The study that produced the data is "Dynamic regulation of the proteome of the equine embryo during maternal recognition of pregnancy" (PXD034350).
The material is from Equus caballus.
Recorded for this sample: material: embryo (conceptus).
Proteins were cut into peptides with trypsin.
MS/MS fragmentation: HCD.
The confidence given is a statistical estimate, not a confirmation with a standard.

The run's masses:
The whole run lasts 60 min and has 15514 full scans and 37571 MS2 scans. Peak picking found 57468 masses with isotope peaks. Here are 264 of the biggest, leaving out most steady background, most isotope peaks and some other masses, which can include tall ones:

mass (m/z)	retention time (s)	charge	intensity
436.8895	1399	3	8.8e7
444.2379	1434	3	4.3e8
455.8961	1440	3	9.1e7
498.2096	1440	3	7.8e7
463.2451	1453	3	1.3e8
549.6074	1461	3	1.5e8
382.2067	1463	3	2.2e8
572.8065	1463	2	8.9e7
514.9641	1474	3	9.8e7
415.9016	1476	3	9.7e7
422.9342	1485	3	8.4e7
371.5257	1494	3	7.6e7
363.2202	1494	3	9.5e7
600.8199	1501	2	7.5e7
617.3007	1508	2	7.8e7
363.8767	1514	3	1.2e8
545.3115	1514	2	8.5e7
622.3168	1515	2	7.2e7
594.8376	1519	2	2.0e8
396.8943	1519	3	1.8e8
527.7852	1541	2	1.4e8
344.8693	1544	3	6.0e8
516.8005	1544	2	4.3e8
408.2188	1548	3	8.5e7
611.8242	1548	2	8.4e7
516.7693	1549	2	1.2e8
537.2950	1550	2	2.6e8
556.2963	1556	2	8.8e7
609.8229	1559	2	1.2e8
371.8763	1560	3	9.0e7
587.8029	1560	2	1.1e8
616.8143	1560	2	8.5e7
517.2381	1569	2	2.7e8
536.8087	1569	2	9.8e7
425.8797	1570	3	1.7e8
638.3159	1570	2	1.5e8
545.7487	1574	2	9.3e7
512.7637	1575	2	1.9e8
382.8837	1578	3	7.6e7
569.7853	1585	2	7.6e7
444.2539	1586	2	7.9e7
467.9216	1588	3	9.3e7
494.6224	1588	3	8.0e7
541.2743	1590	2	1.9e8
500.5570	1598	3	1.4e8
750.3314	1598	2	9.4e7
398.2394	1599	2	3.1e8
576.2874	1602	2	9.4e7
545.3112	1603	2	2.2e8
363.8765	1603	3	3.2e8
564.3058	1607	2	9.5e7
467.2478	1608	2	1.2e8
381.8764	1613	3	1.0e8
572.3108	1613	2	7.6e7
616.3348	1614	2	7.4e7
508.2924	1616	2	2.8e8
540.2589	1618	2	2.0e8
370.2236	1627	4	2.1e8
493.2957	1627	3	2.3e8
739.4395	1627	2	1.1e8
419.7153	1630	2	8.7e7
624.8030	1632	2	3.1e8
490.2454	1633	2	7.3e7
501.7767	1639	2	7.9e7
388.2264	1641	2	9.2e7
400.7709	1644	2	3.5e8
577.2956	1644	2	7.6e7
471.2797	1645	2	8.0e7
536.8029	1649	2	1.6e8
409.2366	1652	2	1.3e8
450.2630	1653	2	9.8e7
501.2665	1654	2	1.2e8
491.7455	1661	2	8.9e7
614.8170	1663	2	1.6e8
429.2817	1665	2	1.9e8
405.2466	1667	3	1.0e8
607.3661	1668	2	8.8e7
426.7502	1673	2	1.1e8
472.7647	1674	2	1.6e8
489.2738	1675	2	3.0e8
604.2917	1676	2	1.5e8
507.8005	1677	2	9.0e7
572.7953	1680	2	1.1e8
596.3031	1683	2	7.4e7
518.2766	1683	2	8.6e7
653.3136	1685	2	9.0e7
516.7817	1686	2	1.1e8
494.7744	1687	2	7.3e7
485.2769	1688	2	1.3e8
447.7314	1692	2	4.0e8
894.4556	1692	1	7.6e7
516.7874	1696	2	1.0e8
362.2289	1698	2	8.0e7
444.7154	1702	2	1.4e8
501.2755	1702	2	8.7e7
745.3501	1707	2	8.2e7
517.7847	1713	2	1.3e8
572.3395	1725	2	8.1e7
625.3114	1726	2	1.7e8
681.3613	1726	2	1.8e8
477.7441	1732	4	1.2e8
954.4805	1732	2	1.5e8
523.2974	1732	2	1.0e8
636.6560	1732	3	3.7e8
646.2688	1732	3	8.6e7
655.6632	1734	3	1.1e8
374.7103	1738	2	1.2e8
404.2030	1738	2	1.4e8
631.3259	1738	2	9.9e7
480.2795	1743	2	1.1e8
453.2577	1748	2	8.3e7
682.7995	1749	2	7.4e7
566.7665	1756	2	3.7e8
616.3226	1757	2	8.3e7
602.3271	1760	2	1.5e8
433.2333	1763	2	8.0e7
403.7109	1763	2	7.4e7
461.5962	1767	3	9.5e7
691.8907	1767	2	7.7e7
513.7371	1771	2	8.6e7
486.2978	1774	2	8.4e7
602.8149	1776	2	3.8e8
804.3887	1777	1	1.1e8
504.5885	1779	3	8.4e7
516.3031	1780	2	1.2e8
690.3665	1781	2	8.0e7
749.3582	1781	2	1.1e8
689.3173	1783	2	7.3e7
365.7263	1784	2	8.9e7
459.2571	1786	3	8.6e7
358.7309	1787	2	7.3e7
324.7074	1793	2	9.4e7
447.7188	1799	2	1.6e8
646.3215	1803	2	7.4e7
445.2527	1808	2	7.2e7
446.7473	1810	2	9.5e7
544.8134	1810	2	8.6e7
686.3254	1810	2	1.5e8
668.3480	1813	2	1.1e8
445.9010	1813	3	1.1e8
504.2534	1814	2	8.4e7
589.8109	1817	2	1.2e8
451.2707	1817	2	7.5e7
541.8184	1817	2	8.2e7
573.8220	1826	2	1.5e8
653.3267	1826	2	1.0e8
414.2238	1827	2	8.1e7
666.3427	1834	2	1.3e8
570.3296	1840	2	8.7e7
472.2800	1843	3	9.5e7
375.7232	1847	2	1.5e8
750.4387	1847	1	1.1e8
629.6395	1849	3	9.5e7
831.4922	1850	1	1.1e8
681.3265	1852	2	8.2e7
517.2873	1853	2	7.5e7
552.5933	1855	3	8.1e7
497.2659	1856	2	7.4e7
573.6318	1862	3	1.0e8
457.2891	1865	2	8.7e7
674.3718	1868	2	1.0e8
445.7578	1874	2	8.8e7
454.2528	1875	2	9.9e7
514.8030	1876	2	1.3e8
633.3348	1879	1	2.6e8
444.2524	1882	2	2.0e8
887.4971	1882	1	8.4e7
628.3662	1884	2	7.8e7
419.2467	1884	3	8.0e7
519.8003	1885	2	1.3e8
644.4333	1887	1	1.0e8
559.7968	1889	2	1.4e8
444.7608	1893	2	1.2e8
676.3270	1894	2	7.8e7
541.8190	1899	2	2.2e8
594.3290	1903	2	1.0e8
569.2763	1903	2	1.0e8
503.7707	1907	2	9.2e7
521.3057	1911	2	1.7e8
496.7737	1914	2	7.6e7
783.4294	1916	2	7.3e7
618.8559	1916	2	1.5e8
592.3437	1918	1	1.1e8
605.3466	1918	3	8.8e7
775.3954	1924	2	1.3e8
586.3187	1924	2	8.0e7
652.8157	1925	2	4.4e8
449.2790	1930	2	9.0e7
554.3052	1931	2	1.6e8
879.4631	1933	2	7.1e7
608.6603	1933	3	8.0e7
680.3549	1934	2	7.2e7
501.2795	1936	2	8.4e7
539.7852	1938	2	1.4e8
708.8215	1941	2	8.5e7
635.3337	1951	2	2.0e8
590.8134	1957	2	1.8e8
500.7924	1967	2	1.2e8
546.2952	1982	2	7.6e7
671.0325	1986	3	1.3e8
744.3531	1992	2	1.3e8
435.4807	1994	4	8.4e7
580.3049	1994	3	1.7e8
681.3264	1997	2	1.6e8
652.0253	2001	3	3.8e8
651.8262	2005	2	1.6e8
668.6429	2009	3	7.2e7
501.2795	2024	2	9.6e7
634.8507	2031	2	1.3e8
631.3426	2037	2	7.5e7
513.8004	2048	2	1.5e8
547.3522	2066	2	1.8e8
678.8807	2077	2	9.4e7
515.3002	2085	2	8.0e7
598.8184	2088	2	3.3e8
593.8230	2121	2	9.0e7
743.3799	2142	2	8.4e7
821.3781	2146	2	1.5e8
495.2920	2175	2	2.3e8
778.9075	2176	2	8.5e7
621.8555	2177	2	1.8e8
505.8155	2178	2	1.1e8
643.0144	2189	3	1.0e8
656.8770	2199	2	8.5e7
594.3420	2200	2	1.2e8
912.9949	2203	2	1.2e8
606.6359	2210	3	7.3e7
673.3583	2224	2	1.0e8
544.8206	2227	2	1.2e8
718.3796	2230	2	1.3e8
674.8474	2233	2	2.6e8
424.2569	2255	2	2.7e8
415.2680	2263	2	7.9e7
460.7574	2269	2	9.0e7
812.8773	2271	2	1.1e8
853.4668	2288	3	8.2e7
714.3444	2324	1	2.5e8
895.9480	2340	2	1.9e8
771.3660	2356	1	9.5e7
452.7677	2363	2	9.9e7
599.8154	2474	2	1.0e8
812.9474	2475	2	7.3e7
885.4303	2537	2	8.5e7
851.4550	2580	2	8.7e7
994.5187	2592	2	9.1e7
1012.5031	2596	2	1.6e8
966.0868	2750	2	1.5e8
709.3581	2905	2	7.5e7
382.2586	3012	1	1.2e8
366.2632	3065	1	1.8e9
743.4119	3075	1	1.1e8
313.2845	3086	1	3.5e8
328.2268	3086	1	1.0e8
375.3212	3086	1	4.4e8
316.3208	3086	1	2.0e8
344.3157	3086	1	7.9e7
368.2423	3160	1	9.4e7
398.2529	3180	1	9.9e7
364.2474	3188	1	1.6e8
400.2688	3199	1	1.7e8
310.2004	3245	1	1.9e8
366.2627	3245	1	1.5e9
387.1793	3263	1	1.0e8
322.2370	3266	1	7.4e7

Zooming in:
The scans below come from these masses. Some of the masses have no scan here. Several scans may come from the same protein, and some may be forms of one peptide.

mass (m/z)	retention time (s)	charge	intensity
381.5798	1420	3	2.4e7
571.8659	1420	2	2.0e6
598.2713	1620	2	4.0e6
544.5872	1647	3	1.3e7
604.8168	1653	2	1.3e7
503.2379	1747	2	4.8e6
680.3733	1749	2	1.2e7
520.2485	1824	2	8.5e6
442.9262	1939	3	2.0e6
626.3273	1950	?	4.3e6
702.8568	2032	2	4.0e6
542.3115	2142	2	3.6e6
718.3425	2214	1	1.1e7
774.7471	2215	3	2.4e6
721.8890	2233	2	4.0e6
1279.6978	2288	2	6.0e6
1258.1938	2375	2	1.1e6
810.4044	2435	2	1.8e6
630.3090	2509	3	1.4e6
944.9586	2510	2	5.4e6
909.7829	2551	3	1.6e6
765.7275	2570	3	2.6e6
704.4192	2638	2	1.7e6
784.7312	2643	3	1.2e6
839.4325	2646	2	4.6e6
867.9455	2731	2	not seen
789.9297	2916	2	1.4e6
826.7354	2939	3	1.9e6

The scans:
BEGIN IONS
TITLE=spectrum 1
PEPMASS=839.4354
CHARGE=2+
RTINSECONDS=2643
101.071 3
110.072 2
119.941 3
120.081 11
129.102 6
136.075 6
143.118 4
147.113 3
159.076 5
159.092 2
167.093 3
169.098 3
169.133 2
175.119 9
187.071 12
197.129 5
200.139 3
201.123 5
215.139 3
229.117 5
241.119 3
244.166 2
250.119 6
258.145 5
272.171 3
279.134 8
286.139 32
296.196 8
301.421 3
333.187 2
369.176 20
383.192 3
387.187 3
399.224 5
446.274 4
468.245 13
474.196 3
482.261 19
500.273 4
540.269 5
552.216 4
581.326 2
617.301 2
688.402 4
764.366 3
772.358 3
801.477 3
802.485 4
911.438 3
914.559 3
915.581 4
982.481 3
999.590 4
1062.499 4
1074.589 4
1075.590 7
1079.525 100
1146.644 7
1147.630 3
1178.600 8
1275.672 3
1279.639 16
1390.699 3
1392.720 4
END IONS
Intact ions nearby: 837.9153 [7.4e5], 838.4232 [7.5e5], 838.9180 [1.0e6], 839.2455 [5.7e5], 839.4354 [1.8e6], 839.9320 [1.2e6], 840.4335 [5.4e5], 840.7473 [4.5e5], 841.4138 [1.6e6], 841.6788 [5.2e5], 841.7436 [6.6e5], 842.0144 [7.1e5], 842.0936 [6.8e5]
Peaks accounted for: 101.071 = Q immonium, 120.081 = F immonium, 159.076 = a(2), 169.098 = internal-PA, 169.133 = internal-VP-CO, 175.119 = y(1), 187.071 = b(2), 197.129 = internal-VP, 201.123 = internal-TV, 215.139 = internal-IT, 258.145 = a(3), 286.139 = b(3), 399.224 = b(4), 482.261 = b(5)-H2O, 500.273 = b(5), 540.269 = y(9)++, 581.326 = b(6)-H2O, 617.301 = y(5), 764.366 = y(6), 911.438 = y(7), 982.481 = y(8), 1062.499 = y(9)-NH3, 1079.525 = y(9), 1178.600 = y(10), 1279.639 = y(11), 1392.720 = y(12)
Peptide: DAVITVPAFFNQAER (confidence 99%)

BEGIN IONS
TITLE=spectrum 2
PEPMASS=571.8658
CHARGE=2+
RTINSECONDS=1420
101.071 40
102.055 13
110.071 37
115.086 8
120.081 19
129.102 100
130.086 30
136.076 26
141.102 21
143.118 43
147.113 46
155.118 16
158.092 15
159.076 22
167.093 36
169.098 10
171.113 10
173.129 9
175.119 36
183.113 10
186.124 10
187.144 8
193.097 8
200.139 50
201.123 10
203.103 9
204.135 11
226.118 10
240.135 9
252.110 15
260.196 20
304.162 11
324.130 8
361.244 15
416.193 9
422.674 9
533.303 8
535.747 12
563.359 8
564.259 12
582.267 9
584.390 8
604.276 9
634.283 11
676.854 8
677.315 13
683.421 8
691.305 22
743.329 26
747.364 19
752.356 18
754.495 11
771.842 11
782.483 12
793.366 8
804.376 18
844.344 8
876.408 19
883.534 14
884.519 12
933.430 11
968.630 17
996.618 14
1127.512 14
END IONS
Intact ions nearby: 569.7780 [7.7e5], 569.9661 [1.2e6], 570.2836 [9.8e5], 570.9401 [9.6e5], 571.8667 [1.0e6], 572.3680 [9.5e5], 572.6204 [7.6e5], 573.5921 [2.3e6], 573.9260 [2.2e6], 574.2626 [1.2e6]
Peaks accounted for: 129.102 = y(1)-H2O, 130.086 = y(1)-NH3, 147.113 = y(1), 260.196 = y(2), 361.244 = y(3), 683.421 = b(6), 754.495 = a(7), 782.483 = b(7), 883.534 = b(8), 996.618 = b(9)
Peptide: RKTPVTVTLK (confidence 90%)

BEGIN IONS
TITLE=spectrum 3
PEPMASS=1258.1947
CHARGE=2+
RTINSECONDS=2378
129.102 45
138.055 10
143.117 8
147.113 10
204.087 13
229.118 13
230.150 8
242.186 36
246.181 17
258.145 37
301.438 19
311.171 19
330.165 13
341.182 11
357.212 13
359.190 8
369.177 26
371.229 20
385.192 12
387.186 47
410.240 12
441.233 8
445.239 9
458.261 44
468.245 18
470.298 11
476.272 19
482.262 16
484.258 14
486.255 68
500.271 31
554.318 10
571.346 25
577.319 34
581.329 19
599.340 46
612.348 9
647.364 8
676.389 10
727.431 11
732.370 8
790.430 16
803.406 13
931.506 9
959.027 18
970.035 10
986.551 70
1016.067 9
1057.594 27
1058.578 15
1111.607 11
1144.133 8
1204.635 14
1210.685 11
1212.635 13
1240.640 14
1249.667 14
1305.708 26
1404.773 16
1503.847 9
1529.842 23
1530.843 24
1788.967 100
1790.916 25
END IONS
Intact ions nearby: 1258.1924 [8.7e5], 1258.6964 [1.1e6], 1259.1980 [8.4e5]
Peaks accounted for: 129.102 = y(1)-H2O, 147.113 = y(1), 229.118 = b(2), 242.186 = internal-LK, 246.181 = y(2), 258.145 = internal-TGV, 311.171 = internal-PVN, 330.165 = b(3), 357.212 = y(3)-H2O, 359.190 = a(4), 369.177 = b(4)-H2O, 371.229 = internal-TGVL, 385.192 = internal-PGMV, 387.186 = b(4), 410.240 = internal-PVNV, 458.261 = y(4)-H2O, 468.245 = b(5)-H2O, 476.272 = y(4), 484.258 = internal-PGMVV, 486.255 = b(5), 571.346 = a(6), 577.319 = y(5), 581.329 = b(6)-H2O, 599.340 = b(6), 647.364 = b(13)-H2O++, 676.389 = y(6), 727.431 = b(7), 790.430 = y(7), 959.027 = y(18)++, 970.035 = b(19)++, 986.551 = y(9), 1057.594 = y(10), 1111.607 = b(11), 1144.133 = y(22)++, 1210.685 = b(12), 1305.708 = y(12), 1404.773 = y(13), 1503.847 = y(14), 1529.842 = b(15), 1530.843 = b(15) 13C, 1788.967 = y(17)
Peptide: VETGVLKPGMVVTFAPVNVTTEVK (confidence 99%)

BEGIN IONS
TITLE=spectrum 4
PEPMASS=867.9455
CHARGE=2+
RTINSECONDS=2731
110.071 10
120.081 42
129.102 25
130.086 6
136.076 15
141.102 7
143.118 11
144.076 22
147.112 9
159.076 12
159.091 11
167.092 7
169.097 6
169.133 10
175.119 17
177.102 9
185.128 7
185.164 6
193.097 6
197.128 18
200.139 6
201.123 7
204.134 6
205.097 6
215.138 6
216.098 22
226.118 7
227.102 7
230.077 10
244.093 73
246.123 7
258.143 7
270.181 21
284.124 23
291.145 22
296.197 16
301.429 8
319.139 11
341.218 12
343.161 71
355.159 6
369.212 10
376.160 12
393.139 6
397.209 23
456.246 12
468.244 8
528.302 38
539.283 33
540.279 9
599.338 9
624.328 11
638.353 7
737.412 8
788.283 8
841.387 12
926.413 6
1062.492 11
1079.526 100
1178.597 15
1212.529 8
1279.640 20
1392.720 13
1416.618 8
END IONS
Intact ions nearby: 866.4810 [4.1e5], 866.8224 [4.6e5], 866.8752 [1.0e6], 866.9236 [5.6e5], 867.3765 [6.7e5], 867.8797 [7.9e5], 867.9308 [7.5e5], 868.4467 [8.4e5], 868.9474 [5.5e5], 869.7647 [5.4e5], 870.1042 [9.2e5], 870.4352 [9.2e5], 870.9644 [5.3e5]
Peaks accounted for: 120.081 = F immonium, 141.102 = internal-PA-CO, 169.097 = internal-PA, 169.133 = internal-VP-CO, 175.119 = y(1), 197.128 = internal-VP, 201.123 = internal-TV, 215.138 = internal-IT, 216.098 = a(2), 244.093 = b(2), 343.161 = b(3), 369.212 = internal-TVPA, 456.246 = b(4), 539.283 = b(5)-H2O, 638.353 = b(6)-H2O, 1062.492 = y(9)-NH3, 1079.526 = y(9), 1178.597 = y(10), 1279.640 = y(11), 1392.720 = y(12)
Peptide: D[+57.0215]AVITVPAFFNQAER (confidence 20%); or [+57.0215]-DAVITVPAFFNQAER (confidence 15%); or something unlisted (confidence 65%)
Too few site-determining ions to place the modification firmly.

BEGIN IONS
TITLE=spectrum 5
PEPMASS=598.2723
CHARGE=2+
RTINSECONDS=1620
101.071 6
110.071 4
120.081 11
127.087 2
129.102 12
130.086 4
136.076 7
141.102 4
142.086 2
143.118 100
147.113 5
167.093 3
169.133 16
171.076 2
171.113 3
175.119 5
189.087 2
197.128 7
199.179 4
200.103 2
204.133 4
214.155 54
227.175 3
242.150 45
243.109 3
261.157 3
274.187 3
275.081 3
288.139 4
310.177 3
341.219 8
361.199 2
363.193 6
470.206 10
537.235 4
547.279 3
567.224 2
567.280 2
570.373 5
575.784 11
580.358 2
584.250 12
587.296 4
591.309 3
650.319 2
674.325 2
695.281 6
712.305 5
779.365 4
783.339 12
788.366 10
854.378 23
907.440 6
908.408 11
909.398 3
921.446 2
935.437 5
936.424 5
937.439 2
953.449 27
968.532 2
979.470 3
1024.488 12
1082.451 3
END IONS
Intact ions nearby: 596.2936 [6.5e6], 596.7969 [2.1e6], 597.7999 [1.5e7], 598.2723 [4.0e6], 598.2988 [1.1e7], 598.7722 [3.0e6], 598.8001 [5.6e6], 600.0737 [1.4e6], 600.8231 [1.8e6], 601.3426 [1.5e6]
Peaks accounted for: 175.119 = y(1), 189.087 = a(2), 274.187 = y(2), 591.309 = y(5), 979.470 = y(9)
Peptide: DTDSSVTSEVR (confidence 60%); or something unlisted (confidence 40%)

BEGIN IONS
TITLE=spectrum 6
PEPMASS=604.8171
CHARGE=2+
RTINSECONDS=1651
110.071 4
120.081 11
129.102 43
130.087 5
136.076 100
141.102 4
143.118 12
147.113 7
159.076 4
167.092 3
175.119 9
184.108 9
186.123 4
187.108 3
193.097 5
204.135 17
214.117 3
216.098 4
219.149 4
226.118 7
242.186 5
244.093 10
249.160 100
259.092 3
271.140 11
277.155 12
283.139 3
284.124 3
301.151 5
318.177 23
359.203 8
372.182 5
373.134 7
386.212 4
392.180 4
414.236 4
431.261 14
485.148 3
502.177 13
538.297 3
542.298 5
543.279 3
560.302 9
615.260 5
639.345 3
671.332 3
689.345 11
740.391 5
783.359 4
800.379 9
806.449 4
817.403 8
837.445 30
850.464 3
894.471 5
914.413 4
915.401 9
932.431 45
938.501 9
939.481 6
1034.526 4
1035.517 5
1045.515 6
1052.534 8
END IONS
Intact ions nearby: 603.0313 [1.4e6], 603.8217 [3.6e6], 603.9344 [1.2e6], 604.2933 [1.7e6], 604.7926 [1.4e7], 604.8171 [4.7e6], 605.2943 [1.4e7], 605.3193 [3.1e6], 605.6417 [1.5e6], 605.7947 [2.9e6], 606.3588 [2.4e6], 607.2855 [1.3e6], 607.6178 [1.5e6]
Peaks accounted for: 129.102 = a(1), 136.076 = Y immonium, 175.119 = y(1), 271.140 = b(2), 372.182 = b(3), 538.297 = y(4), 639.345 = y(5), 671.332 = b(6), 740.391 = y(6), 837.445 = y(7), 938.501 = y(8), 1034.526 = b(9), 1035.517 = y(9)-NH3, 1052.534 = y(9)
Peptide: [+57.0215]-VNTPTTTVYR (confidence 90%)

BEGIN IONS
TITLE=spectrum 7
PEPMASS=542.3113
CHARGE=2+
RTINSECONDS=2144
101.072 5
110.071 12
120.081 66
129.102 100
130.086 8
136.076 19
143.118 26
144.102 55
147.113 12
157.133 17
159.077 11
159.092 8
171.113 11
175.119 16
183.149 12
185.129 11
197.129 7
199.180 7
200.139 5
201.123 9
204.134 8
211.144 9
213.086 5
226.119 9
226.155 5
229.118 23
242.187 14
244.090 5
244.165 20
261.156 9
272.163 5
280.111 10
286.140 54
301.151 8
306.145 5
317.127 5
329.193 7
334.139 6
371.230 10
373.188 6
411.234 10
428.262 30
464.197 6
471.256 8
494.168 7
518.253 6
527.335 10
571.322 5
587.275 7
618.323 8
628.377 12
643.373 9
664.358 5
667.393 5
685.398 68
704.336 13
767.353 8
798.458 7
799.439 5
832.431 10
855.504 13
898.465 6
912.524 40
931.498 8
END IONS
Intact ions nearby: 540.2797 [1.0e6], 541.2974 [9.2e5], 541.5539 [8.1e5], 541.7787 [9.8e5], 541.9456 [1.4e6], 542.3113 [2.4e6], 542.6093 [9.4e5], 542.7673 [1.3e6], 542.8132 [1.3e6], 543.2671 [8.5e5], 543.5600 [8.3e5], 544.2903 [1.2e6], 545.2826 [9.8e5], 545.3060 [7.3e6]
Peaks accounted for: 175.119 = y(1), 201.123 = a(2), 229.118 = b(2), 272.163 = internal-IGT, 286.140 = b(3), 371.230 = internal-IGTV, 411.234 = y(4)-NH3, 428.262 = y(4), 628.377 = y(6), 667.393 = y(7)-H2O, 685.398 = y(7), 855.504 = y(9)
Peptide: IDGIGTVPVGR (confidence 99%)

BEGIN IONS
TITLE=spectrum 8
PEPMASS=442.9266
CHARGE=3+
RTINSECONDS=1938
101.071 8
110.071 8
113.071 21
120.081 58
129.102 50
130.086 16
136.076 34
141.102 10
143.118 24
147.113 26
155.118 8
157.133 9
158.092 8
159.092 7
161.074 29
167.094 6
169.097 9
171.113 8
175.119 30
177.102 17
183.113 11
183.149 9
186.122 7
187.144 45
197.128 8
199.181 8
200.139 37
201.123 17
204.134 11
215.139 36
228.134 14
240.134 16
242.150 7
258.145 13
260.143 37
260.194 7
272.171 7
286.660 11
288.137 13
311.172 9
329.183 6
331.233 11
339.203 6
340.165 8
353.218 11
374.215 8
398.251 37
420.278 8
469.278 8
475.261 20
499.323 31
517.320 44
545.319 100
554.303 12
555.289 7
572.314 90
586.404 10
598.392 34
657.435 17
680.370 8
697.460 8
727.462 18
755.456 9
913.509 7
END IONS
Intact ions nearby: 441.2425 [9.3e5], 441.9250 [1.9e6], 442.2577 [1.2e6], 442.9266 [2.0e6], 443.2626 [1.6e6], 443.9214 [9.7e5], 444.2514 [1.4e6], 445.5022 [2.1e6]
Peaks accounted for: 101.071 = Q immonium, 120.081 = F immonium, 158.092 = y(1)-NH3, 175.119 = y(1), 286.660 = y(5)++, 374.215 = y(3), 398.251 = b(3), 475.261 = y(4), 517.320 = a(4), 545.319 = b(4), 554.303 = y(5)-H2O, 555.289 = y(5)-NH3, 572.314 = y(5), 727.462 = a(6), 755.456 = b(6)
Peptide: RLQFPLPTAQR (confidence 99%)

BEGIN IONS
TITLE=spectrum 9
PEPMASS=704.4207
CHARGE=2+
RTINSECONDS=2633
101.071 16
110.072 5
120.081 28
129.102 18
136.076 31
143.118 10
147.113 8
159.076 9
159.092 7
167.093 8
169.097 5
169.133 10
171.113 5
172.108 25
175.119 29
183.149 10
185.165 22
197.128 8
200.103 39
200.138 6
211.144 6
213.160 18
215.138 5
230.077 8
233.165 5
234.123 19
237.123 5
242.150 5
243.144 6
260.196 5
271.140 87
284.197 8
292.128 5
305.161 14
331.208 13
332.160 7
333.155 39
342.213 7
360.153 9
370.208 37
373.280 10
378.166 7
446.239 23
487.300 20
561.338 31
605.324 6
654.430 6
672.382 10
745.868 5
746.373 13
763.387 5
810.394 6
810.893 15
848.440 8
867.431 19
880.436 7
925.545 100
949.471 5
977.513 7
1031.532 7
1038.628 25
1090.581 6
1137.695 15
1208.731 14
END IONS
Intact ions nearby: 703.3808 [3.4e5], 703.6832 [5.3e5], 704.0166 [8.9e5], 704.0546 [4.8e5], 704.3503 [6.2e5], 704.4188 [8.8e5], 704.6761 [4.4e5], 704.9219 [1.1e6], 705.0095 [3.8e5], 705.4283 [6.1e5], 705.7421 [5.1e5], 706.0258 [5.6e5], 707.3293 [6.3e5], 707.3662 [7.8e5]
Peaks accounted for: 101.071 = a(1), 143.118 = internal-AV-CO, 171.113 = internal-AV, 172.108 = a(2), 175.119 = y(1), 183.149 = internal-LP-CO, 185.165 = internal-VL-CO, 200.103 = b(2), 211.144 = internal-LP, 213.160 = internal-VL, 242.150 = internal-AAV, 243.144 = a(3), 271.140 = b(3), 284.197 = internal-AVL, 342.213 = a(4), 370.208 = b(4), 487.300 = y(4), 925.545 = y(8), 1038.628 = y(9), 1137.695 = y(10), 1208.731 = y(11)
Peptide: [+57.0215]-AAAVLPILDLAQR (confidence 70%); or something unlisted (confidence 30%)

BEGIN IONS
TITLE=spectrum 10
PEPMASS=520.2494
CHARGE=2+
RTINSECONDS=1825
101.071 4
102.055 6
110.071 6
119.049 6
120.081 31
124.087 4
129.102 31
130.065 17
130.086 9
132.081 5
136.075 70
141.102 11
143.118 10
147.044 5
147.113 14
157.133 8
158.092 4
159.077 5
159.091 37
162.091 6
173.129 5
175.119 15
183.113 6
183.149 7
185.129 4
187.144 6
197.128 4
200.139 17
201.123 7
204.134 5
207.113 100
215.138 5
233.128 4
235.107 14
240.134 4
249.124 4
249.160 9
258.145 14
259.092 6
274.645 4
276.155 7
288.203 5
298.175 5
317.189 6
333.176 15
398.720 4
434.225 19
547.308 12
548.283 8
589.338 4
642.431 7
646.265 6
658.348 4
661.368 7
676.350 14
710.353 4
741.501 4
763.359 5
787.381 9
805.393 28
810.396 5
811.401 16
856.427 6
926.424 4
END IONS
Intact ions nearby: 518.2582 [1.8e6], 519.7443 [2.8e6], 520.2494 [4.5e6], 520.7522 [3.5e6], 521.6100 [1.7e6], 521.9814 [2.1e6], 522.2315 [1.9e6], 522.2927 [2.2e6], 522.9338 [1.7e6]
Peaks accounted for: 102.055 = E immonium, 120.081 = F immonium, 129.102 = y(1)-H2O, 130.086 = y(1)-NH3, 147.113 = y(1), 207.113 = a(2), 235.107 = b(2), 258.145 = y(2)-H2O, 276.155 = y(2), 333.176 = y(3), 434.225 = y(4), 547.308 = y(5), 676.350 = y(6), 787.381 = y(7)-H2O, 805.393 = y(7)
Peptide: SFEELTGEK (confidence 99%)

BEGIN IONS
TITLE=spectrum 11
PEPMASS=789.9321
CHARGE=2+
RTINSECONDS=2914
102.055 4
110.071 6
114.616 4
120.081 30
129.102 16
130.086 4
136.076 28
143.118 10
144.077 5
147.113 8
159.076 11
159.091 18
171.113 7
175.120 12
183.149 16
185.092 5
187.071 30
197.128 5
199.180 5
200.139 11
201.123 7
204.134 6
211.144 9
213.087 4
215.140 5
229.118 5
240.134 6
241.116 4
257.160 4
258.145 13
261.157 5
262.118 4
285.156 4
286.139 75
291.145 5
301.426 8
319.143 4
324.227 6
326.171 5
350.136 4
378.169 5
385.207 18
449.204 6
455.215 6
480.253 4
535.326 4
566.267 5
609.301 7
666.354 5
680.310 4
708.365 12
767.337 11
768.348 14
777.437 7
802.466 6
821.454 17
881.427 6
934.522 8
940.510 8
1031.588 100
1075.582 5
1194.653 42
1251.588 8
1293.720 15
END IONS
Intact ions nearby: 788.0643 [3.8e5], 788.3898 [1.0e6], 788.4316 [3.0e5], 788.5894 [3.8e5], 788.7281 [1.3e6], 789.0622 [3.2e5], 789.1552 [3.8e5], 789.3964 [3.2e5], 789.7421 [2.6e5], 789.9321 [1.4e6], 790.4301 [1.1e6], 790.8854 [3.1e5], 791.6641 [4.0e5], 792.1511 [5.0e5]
Peaks accounted for: 120.081 = F immonium, 136.076 = Y immonium, 143.118 = internal-AV-CO, 159.076 = a(2), 171.113 = internal-AV, 175.120 = y(1), 183.149 = internal-PI-CO, 187.071 = b(2), 211.144 = internal-PI, 258.145 = a(3), 286.139 = b(3), 324.227 = internal-PIL, 385.207 = b(4), 609.301 = y(4), 708.365 = y(5), 821.454 = y(6), 934.522 = y(7), 1031.588 = y(8), 1194.653 = y(9), 1293.720 = y(10)
Peptide: DAVVYPILVE[+57.0215]FTR (confidence 50%); or something unlisted (confidence 50%)

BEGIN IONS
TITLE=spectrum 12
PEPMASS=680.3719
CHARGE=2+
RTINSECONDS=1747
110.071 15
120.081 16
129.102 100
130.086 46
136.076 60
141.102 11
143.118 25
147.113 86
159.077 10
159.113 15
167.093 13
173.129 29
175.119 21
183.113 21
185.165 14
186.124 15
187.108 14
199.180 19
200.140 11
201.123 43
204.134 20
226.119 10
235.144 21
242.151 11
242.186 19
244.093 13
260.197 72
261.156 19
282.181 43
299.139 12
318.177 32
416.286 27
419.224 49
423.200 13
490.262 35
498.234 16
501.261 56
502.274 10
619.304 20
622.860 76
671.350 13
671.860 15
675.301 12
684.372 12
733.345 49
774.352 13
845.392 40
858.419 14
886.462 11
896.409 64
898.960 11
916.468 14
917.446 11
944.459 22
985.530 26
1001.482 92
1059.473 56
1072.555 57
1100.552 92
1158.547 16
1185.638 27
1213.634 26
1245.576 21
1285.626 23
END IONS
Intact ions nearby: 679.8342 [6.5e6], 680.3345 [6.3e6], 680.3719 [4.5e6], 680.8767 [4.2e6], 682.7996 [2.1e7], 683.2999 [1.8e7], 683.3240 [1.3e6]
Peaks accounted for: none made
Peptide: no reliable match

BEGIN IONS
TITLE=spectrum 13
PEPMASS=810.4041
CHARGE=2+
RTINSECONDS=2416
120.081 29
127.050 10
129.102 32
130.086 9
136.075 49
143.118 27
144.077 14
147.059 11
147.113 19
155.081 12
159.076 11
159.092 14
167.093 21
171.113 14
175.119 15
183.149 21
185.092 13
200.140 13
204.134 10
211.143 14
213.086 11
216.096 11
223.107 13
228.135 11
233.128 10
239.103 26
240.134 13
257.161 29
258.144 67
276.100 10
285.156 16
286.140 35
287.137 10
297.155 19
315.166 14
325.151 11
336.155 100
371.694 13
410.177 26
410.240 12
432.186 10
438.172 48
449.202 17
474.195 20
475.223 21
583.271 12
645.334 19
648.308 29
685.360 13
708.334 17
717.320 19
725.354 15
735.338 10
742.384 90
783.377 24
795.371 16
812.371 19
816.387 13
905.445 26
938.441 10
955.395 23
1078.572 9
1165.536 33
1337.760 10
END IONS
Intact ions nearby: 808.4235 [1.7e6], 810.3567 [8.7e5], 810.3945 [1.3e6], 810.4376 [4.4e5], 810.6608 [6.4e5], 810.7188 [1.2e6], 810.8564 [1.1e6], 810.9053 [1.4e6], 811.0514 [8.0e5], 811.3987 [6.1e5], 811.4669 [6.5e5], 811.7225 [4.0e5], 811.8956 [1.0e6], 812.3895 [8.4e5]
Peaks accounted for: 129.102 = y(1)-H2O, 130.086 = y(1)-NH3, 136.075 = Y immonium, 143.118 = a(2), 147.113 = y(1), 159.092 = W immonium, 171.113 = b(2), 583.271 = y(9)++, 708.334 = y(5), 725.354 = y(12)++, 795.371 = y(6), 955.395 = y(7), 1165.536 = y(9)
Peptide: GLLGNPIC[+57.0215]SPDYWK (confidence 75%); or something unlisted (confidence 25%)

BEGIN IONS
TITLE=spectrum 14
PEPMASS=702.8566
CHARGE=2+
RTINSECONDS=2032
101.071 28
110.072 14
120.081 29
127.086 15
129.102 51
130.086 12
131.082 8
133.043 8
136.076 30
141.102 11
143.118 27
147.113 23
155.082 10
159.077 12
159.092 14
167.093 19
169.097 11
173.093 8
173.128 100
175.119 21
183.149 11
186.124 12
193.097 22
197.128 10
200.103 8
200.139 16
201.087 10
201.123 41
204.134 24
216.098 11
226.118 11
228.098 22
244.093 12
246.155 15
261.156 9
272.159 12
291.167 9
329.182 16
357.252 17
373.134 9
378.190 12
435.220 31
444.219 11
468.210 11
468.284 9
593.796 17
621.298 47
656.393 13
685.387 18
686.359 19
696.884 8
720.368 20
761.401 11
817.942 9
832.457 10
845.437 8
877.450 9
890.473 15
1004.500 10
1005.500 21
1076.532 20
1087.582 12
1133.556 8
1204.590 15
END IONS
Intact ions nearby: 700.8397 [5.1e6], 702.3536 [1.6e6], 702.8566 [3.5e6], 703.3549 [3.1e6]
Peaks accounted for: 101.071 = Q immonium, 120.081 = F immonium, 129.102 = y(1)-H2O, 130.086 = y(1)-NH3, 147.113 = y(1), 173.128 = a(2), 201.123 = b(2), 272.159 = b(3), 357.252 = y(3), 373.134 = internal-AED[+57.0215], 468.284 = y(4)-NH3, 593.796 = y(10)-H2O++, 685.387 = y(6), 832.457 = y(7), 1004.500 = y(8), 1133.556 = y(9), 1204.590 = y(10)
Peptide: SLAED[+57.0215]FAEQPIK (confidence 70%); or something unlisted (confidence 30%)

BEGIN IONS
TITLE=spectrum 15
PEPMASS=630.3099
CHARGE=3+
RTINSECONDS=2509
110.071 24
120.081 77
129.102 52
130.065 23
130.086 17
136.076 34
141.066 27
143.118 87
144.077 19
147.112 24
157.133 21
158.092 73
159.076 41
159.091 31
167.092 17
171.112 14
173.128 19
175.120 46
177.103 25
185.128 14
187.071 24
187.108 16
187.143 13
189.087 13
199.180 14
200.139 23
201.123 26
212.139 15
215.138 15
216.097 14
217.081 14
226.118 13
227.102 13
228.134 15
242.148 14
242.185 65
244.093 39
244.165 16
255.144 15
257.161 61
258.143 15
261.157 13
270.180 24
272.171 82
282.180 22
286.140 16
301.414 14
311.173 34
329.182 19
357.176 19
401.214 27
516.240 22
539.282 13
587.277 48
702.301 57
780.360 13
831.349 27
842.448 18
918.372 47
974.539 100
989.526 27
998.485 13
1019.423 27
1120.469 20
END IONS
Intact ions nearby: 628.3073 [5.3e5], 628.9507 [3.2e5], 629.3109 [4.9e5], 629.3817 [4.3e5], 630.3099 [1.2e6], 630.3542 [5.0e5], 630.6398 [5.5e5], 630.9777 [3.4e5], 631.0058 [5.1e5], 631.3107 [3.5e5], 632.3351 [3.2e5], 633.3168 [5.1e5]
Peaks accounted for: 158.092 = y(1)-NH3, 159.076 = a(2), 175.120 = y(1), 187.071 = b(2), 216.097 = a(3), 244.093 = b(3), 255.144 = y(2)-NH3, 270.180 = internal-GLV, 272.171 = y(2), 286.140 = internal-DGL, 329.182 = a(4), 357.176 = b(4), 401.214 = y(3), 516.240 = y(4), 587.277 = y(5), 702.301 = y(6), 831.349 = y(7), 918.372 = y(8), 1019.423 = y(9), 1120.469 = y(10)
Peptide: ADGLVSLLTTSEDADEPR (confidence 99%)

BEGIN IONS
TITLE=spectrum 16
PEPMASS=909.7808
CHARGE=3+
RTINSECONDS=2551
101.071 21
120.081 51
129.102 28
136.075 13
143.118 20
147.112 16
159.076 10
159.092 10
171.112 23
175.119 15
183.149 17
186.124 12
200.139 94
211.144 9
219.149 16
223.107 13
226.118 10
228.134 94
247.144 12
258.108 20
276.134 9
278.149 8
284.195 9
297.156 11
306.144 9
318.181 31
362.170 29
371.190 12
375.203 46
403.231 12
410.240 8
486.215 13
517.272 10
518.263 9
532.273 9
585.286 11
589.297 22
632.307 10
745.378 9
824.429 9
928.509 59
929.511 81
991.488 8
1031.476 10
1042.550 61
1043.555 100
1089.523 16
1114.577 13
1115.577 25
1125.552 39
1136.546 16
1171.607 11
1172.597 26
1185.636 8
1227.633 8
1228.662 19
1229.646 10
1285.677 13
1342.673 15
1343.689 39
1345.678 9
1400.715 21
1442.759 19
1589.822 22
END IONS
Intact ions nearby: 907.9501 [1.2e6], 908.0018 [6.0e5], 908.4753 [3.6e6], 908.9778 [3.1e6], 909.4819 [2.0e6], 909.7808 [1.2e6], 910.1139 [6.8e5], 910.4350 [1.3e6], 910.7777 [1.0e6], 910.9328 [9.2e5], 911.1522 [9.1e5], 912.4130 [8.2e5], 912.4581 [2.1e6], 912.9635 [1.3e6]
Peaks accounted for: 120.081 = F immonium, 129.102 = y(1)-H2O, 136.075 = Y immonium, 143.118 = a(2), 147.112 = y(1), 159.092 = W immonium, 171.112 = b(2), 284.195 = b(3), 991.488 = b(10)-H2O, 1031.476 = y(18)++, 1125.552 = y(11), 1136.546 = y(20)++
Peptide: GLLGNPIC[+57.0215]SPDYWKPSTFGGEVGFK selected as M+1 (confidence 70%); or something unlisted (confidence 30%)

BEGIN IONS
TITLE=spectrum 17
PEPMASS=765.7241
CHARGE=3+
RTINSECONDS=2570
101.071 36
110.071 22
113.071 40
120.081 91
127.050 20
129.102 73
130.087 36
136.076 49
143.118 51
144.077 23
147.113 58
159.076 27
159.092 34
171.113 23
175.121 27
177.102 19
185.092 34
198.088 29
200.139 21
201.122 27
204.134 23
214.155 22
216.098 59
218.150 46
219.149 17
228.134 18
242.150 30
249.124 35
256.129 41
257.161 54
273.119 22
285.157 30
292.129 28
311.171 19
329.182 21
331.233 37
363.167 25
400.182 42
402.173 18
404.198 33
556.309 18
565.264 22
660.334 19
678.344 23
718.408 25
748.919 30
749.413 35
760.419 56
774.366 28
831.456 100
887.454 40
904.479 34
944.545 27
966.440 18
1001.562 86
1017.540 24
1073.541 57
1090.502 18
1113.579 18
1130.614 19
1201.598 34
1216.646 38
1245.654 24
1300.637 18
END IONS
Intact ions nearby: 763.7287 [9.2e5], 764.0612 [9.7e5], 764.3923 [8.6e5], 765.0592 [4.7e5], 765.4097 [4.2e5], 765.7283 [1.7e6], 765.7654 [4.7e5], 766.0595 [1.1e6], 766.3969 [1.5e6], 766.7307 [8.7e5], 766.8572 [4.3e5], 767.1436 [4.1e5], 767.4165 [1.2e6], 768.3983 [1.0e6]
Peaks accounted for: 101.071 = Q immonium, 129.102 = y(1)-H2O, 130.087 = y(1)-NH3, 136.076 = Y immonium, 147.113 = y(1), 185.092 = b(2)-H2O, 200.139 = y(2)-H2O, 201.122 = y(2)-NH3, 218.150 = y(2), 242.150 = internal-GLA, 256.129 = b(3)-H2O, 273.119 = internal-SQG, 311.171 = internal-ISQ-H2O, 329.182 = internal-ISQ, 331.233 = y(3), 363.167 = internal-AYQ, 556.309 = y(11)-H2O++, 565.264 = b(5), 660.334 = b(6)-H2O, 678.344 = b(6), 760.419 = y(7), 831.456 = y(8), 944.545 = y(9), 966.440 = b(9), 1001.562 = y(10), 1216.646 = y(12)
Peptide: TTAYQIAC[+57.0215]GISQGLADNTVIAK (confidence 99%)

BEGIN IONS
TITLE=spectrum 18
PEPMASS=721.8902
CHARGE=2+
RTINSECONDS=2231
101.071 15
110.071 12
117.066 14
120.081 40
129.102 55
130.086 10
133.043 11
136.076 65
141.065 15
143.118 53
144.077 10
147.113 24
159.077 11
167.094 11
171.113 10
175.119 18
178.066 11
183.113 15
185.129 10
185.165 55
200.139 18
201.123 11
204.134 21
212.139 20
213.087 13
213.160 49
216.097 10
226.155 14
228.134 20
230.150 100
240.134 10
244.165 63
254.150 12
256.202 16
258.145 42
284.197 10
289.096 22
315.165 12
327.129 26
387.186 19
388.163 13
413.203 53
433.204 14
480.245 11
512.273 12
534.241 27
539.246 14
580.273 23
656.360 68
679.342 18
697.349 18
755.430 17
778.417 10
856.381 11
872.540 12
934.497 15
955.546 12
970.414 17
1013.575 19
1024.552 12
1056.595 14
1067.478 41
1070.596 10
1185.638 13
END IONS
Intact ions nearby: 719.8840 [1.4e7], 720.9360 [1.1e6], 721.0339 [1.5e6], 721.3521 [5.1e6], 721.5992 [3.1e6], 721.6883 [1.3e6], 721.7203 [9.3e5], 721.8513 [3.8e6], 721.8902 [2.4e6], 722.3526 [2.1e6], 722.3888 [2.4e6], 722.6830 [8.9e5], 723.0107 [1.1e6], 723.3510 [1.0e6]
Peaks accounted for: 117.066 = a(1), 129.102 = y(1)-H2O, 130.086 = y(1)-NH3, 147.113 = y(1), 226.155 = y(2)-H2O, 230.150 = a(2), 240.134 = b(2)-H2O, 244.165 = y(2), 258.145 = b(2), 387.186 = b(3), 413.203 = internal-PLSD, 656.360 = y(6), 755.430 = y(7), 955.546 = y(9), 1056.595 = y(10), 1185.638 = y(11)
Peptide: [+57.0215]-SLETSLVPLSDPK (confidence 70%); or something unlisted (confidence 30%)

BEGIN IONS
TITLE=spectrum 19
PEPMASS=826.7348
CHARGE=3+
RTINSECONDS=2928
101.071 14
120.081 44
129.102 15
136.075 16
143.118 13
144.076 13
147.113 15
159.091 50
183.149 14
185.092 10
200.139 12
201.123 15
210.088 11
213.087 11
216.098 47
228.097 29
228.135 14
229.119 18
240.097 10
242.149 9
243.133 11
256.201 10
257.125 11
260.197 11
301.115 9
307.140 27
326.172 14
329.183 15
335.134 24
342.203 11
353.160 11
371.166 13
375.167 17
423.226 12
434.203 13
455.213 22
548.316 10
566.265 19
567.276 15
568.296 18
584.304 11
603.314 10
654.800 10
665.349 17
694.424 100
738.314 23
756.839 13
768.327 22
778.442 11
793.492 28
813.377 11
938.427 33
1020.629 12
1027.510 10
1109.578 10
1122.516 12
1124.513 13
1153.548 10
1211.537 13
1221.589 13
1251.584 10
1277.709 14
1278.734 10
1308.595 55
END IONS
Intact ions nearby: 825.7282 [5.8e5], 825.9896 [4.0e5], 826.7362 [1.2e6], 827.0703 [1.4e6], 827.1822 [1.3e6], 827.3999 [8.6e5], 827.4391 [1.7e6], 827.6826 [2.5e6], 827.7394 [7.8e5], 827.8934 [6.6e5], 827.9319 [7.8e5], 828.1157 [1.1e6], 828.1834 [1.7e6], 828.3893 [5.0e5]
Peaks accounted for: none made
Peptide: no confident match

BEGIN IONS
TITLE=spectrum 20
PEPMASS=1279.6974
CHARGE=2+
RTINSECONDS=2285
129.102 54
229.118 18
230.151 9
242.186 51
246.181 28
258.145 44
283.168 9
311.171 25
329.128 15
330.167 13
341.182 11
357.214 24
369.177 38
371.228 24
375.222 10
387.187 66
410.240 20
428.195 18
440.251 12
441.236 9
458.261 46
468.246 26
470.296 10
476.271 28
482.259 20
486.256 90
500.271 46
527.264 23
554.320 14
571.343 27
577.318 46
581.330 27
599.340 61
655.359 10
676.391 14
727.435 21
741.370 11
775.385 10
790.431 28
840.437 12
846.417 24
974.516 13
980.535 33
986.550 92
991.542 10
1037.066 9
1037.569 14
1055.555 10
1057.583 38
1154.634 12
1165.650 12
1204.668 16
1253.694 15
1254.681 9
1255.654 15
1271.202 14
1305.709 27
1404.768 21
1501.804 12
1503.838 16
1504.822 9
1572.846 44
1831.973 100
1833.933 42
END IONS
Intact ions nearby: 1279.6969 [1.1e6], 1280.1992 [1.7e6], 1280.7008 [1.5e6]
Peaks accounted for: none made
Peptide: not identified

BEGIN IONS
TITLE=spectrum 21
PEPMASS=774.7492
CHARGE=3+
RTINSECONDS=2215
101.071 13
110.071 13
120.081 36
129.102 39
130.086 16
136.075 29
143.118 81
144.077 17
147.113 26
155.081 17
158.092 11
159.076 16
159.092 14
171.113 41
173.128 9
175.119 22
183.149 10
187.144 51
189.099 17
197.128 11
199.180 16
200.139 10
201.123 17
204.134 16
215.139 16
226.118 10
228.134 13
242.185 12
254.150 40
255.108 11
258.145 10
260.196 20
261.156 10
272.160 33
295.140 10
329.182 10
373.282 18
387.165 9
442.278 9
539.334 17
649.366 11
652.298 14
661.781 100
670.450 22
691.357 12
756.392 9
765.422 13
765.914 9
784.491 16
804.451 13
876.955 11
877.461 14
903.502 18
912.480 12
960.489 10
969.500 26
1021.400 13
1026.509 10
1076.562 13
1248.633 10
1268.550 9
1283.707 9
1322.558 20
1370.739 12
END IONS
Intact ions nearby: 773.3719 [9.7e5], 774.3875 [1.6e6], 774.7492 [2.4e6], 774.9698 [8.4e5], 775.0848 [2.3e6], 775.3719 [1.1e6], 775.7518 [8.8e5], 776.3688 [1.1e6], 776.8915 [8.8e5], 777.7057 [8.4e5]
Peaks accounted for: 110.071 = H immonium, 129.102 = y(1)-H2O, 130.086 = y(1)-NH3, 143.118 = a(2), 147.113 = y(1), 171.113 = b(2), 187.144 = y(3)++, 242.185 = y(2)-H2O, 254.150 = b(3)-H2O, 258.145 = internal-SGL, 260.196 = y(2), 272.160 = b(3), 329.182 = internal-TIN, 373.282 = y(3), 442.278 = y(8)++, 670.450 = y(6), 784.491 = y(7), 876.955 = y(17)++, 877.461 = y(17)++ 13C, 912.480 = y(18)++, 960.489 = y(19)-H2O++, 969.500 = y(19)++, 1076.562 = y(21)++, 1283.707 = y(12), 1370.739 = y(13)
Peptide: AVTINASASHSGLDDVNPTVLLK (confidence 99%)

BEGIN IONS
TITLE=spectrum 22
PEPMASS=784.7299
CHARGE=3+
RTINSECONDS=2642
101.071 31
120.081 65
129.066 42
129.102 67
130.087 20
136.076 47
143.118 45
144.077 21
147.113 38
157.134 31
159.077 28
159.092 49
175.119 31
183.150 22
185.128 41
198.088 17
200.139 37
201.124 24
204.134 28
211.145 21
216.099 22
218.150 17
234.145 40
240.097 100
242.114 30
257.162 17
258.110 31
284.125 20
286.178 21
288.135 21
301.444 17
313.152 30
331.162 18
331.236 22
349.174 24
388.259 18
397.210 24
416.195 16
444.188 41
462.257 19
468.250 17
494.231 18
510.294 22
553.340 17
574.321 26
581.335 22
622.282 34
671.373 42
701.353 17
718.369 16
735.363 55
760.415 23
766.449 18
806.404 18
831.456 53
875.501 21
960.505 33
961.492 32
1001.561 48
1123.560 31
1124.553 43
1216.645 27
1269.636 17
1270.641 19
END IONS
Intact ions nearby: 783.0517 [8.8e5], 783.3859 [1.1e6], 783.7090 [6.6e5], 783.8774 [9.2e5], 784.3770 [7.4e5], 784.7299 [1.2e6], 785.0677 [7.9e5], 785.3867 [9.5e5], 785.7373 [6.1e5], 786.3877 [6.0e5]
Against scan 17, the neutral mass is about 57.02 Da heavier. The peaks in common include scan 17's y(1), y(2), y(3), y(7), y(8), y(10) and y(12). Moved by the same mass: scan 17's b(5) to 622.282, b(6) to 735.363.
Peaks accounted for: 101.071 = Q immonium, 129.102 = y(1)-H2O, 130.087 = y(1)-NH3, 136.076 = Y immonium, 147.113 = y(1), 159.077 = b(1), 200.139 = y(2)-H2O, 201.124 = y(2)-NH3, 218.150 = y(2), 242.114 = b(2)-H2O, 313.152 = b(3)-H2O, 331.162 = b(3), 331.236 = y(3), 494.231 = b(4), 622.282 = b(5), 735.363 = b(6), 760.415 = y(7), 806.404 = b(7), 831.456 = y(8), 1001.561 = y(10), 1216.645 = y(12)
Peptide: [+57.0215]-TTAYQIAC[+57.0215]GISQGLADNTVIAK (confidence 90%)

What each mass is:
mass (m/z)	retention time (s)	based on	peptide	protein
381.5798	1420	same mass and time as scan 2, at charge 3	RKTPVTVTLK	HYOU1
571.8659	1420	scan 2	RKTPVTVTLK	HYOU1
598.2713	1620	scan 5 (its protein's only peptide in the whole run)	DTDSSVTSEVR (uncertain)	LSR, if the peptide is right (rests on one peptide)
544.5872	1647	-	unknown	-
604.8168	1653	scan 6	[+57.0215]-VNTPTTTVYR	TARS1
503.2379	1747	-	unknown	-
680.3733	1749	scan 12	unknown	-
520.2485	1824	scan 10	SFEELTGEK	PTGS2
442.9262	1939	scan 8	RLQFPLPTAQR	GALK1
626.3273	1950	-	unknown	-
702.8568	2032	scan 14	SLAED[+57.0215]FAEQPIK (uncertain)	HYOU1, if the peptide is right
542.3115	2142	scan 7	IDGIGTVPVGR	a variant or close relative of EEF1A1
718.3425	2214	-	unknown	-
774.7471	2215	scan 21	AVTINASASHSGLDDVNPTVLLK	PTGS2
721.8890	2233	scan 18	[+57.0215]-SLETSLVPLSDPK (uncertain)	GALK1, if the peptide is right
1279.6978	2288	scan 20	unknown	-
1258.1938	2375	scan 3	VETGVLKPGMVVTFAPVNVTTEVK	EEF1A1
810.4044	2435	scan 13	GLLGNPIC[+57.0215]SPDYWK (uncertain)	PTGS2, if the peptide is right
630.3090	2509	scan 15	ADGLVSLLTTSEDADEPR	GALK1
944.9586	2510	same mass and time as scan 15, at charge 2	ADGLVSLLTTSEDADEPR	GALK1
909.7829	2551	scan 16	GLLGNPIC[+57.0215]SPDYWKPSTFGGEVGFK selected as M+1 (uncertain)	PTGS2, if the peptide is right
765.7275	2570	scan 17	TTAYQIAC[+57.0215]GISQGLADNTVIAK	TARS1
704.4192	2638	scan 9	[+57.0215]-AAAVLPILDLAQR (uncertain)	NDUFV2, if the peptide is right
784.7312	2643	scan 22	[+57.0215]-TTAYQIAC[+57.0215]GISQGLADNTVIAK	TARS1
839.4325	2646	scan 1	DAVITVPAFFNQAER	HYOU1
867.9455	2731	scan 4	D[+57.0215]AVITVPAFFNQAER (only a guess)	HYOU1, if the peptide is right
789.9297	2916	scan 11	DAVVYPILVE[+57.0215]FTR (uncertain)	HYOU1, if the peptide is right
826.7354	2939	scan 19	unknown	-

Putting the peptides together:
- Scans 1 and 2: 2 peptides of Hypoxia up-regulated protein 1 (HYOU1, A0A9L0R567). These scans cover residues 75-84 and 180-194 of its 1007 residues. Scans 4, 11 and 14 may belong here too.
- Scans 3 and 7: 2 peptides of Elongation factor 1-alpha 1 (EEF1A1, A2Q0Z0) or of its close relatives.
- Scans 6, 17 and 22: 2 peptides of threonine--tRNA ligase (TARS1, A0A9L0SZP2). These scans cover residues 83-104 and 227-236 of its 706 residues.
- Scans 8 and 15: 2 peptides of Galactokinase 1 (GALK1, F7DHW2). These scans cover residues 69-97 of its 455 residues. Scan 18 may belong here too.
- Scans 10 and 21: 2 peptides of Prostaglandin G/H synthase 2 (PTGS2, O19183). These scans cover residues 463-471 and 576-598 of its 604 residues. Scans 13 and 16 may belong here too.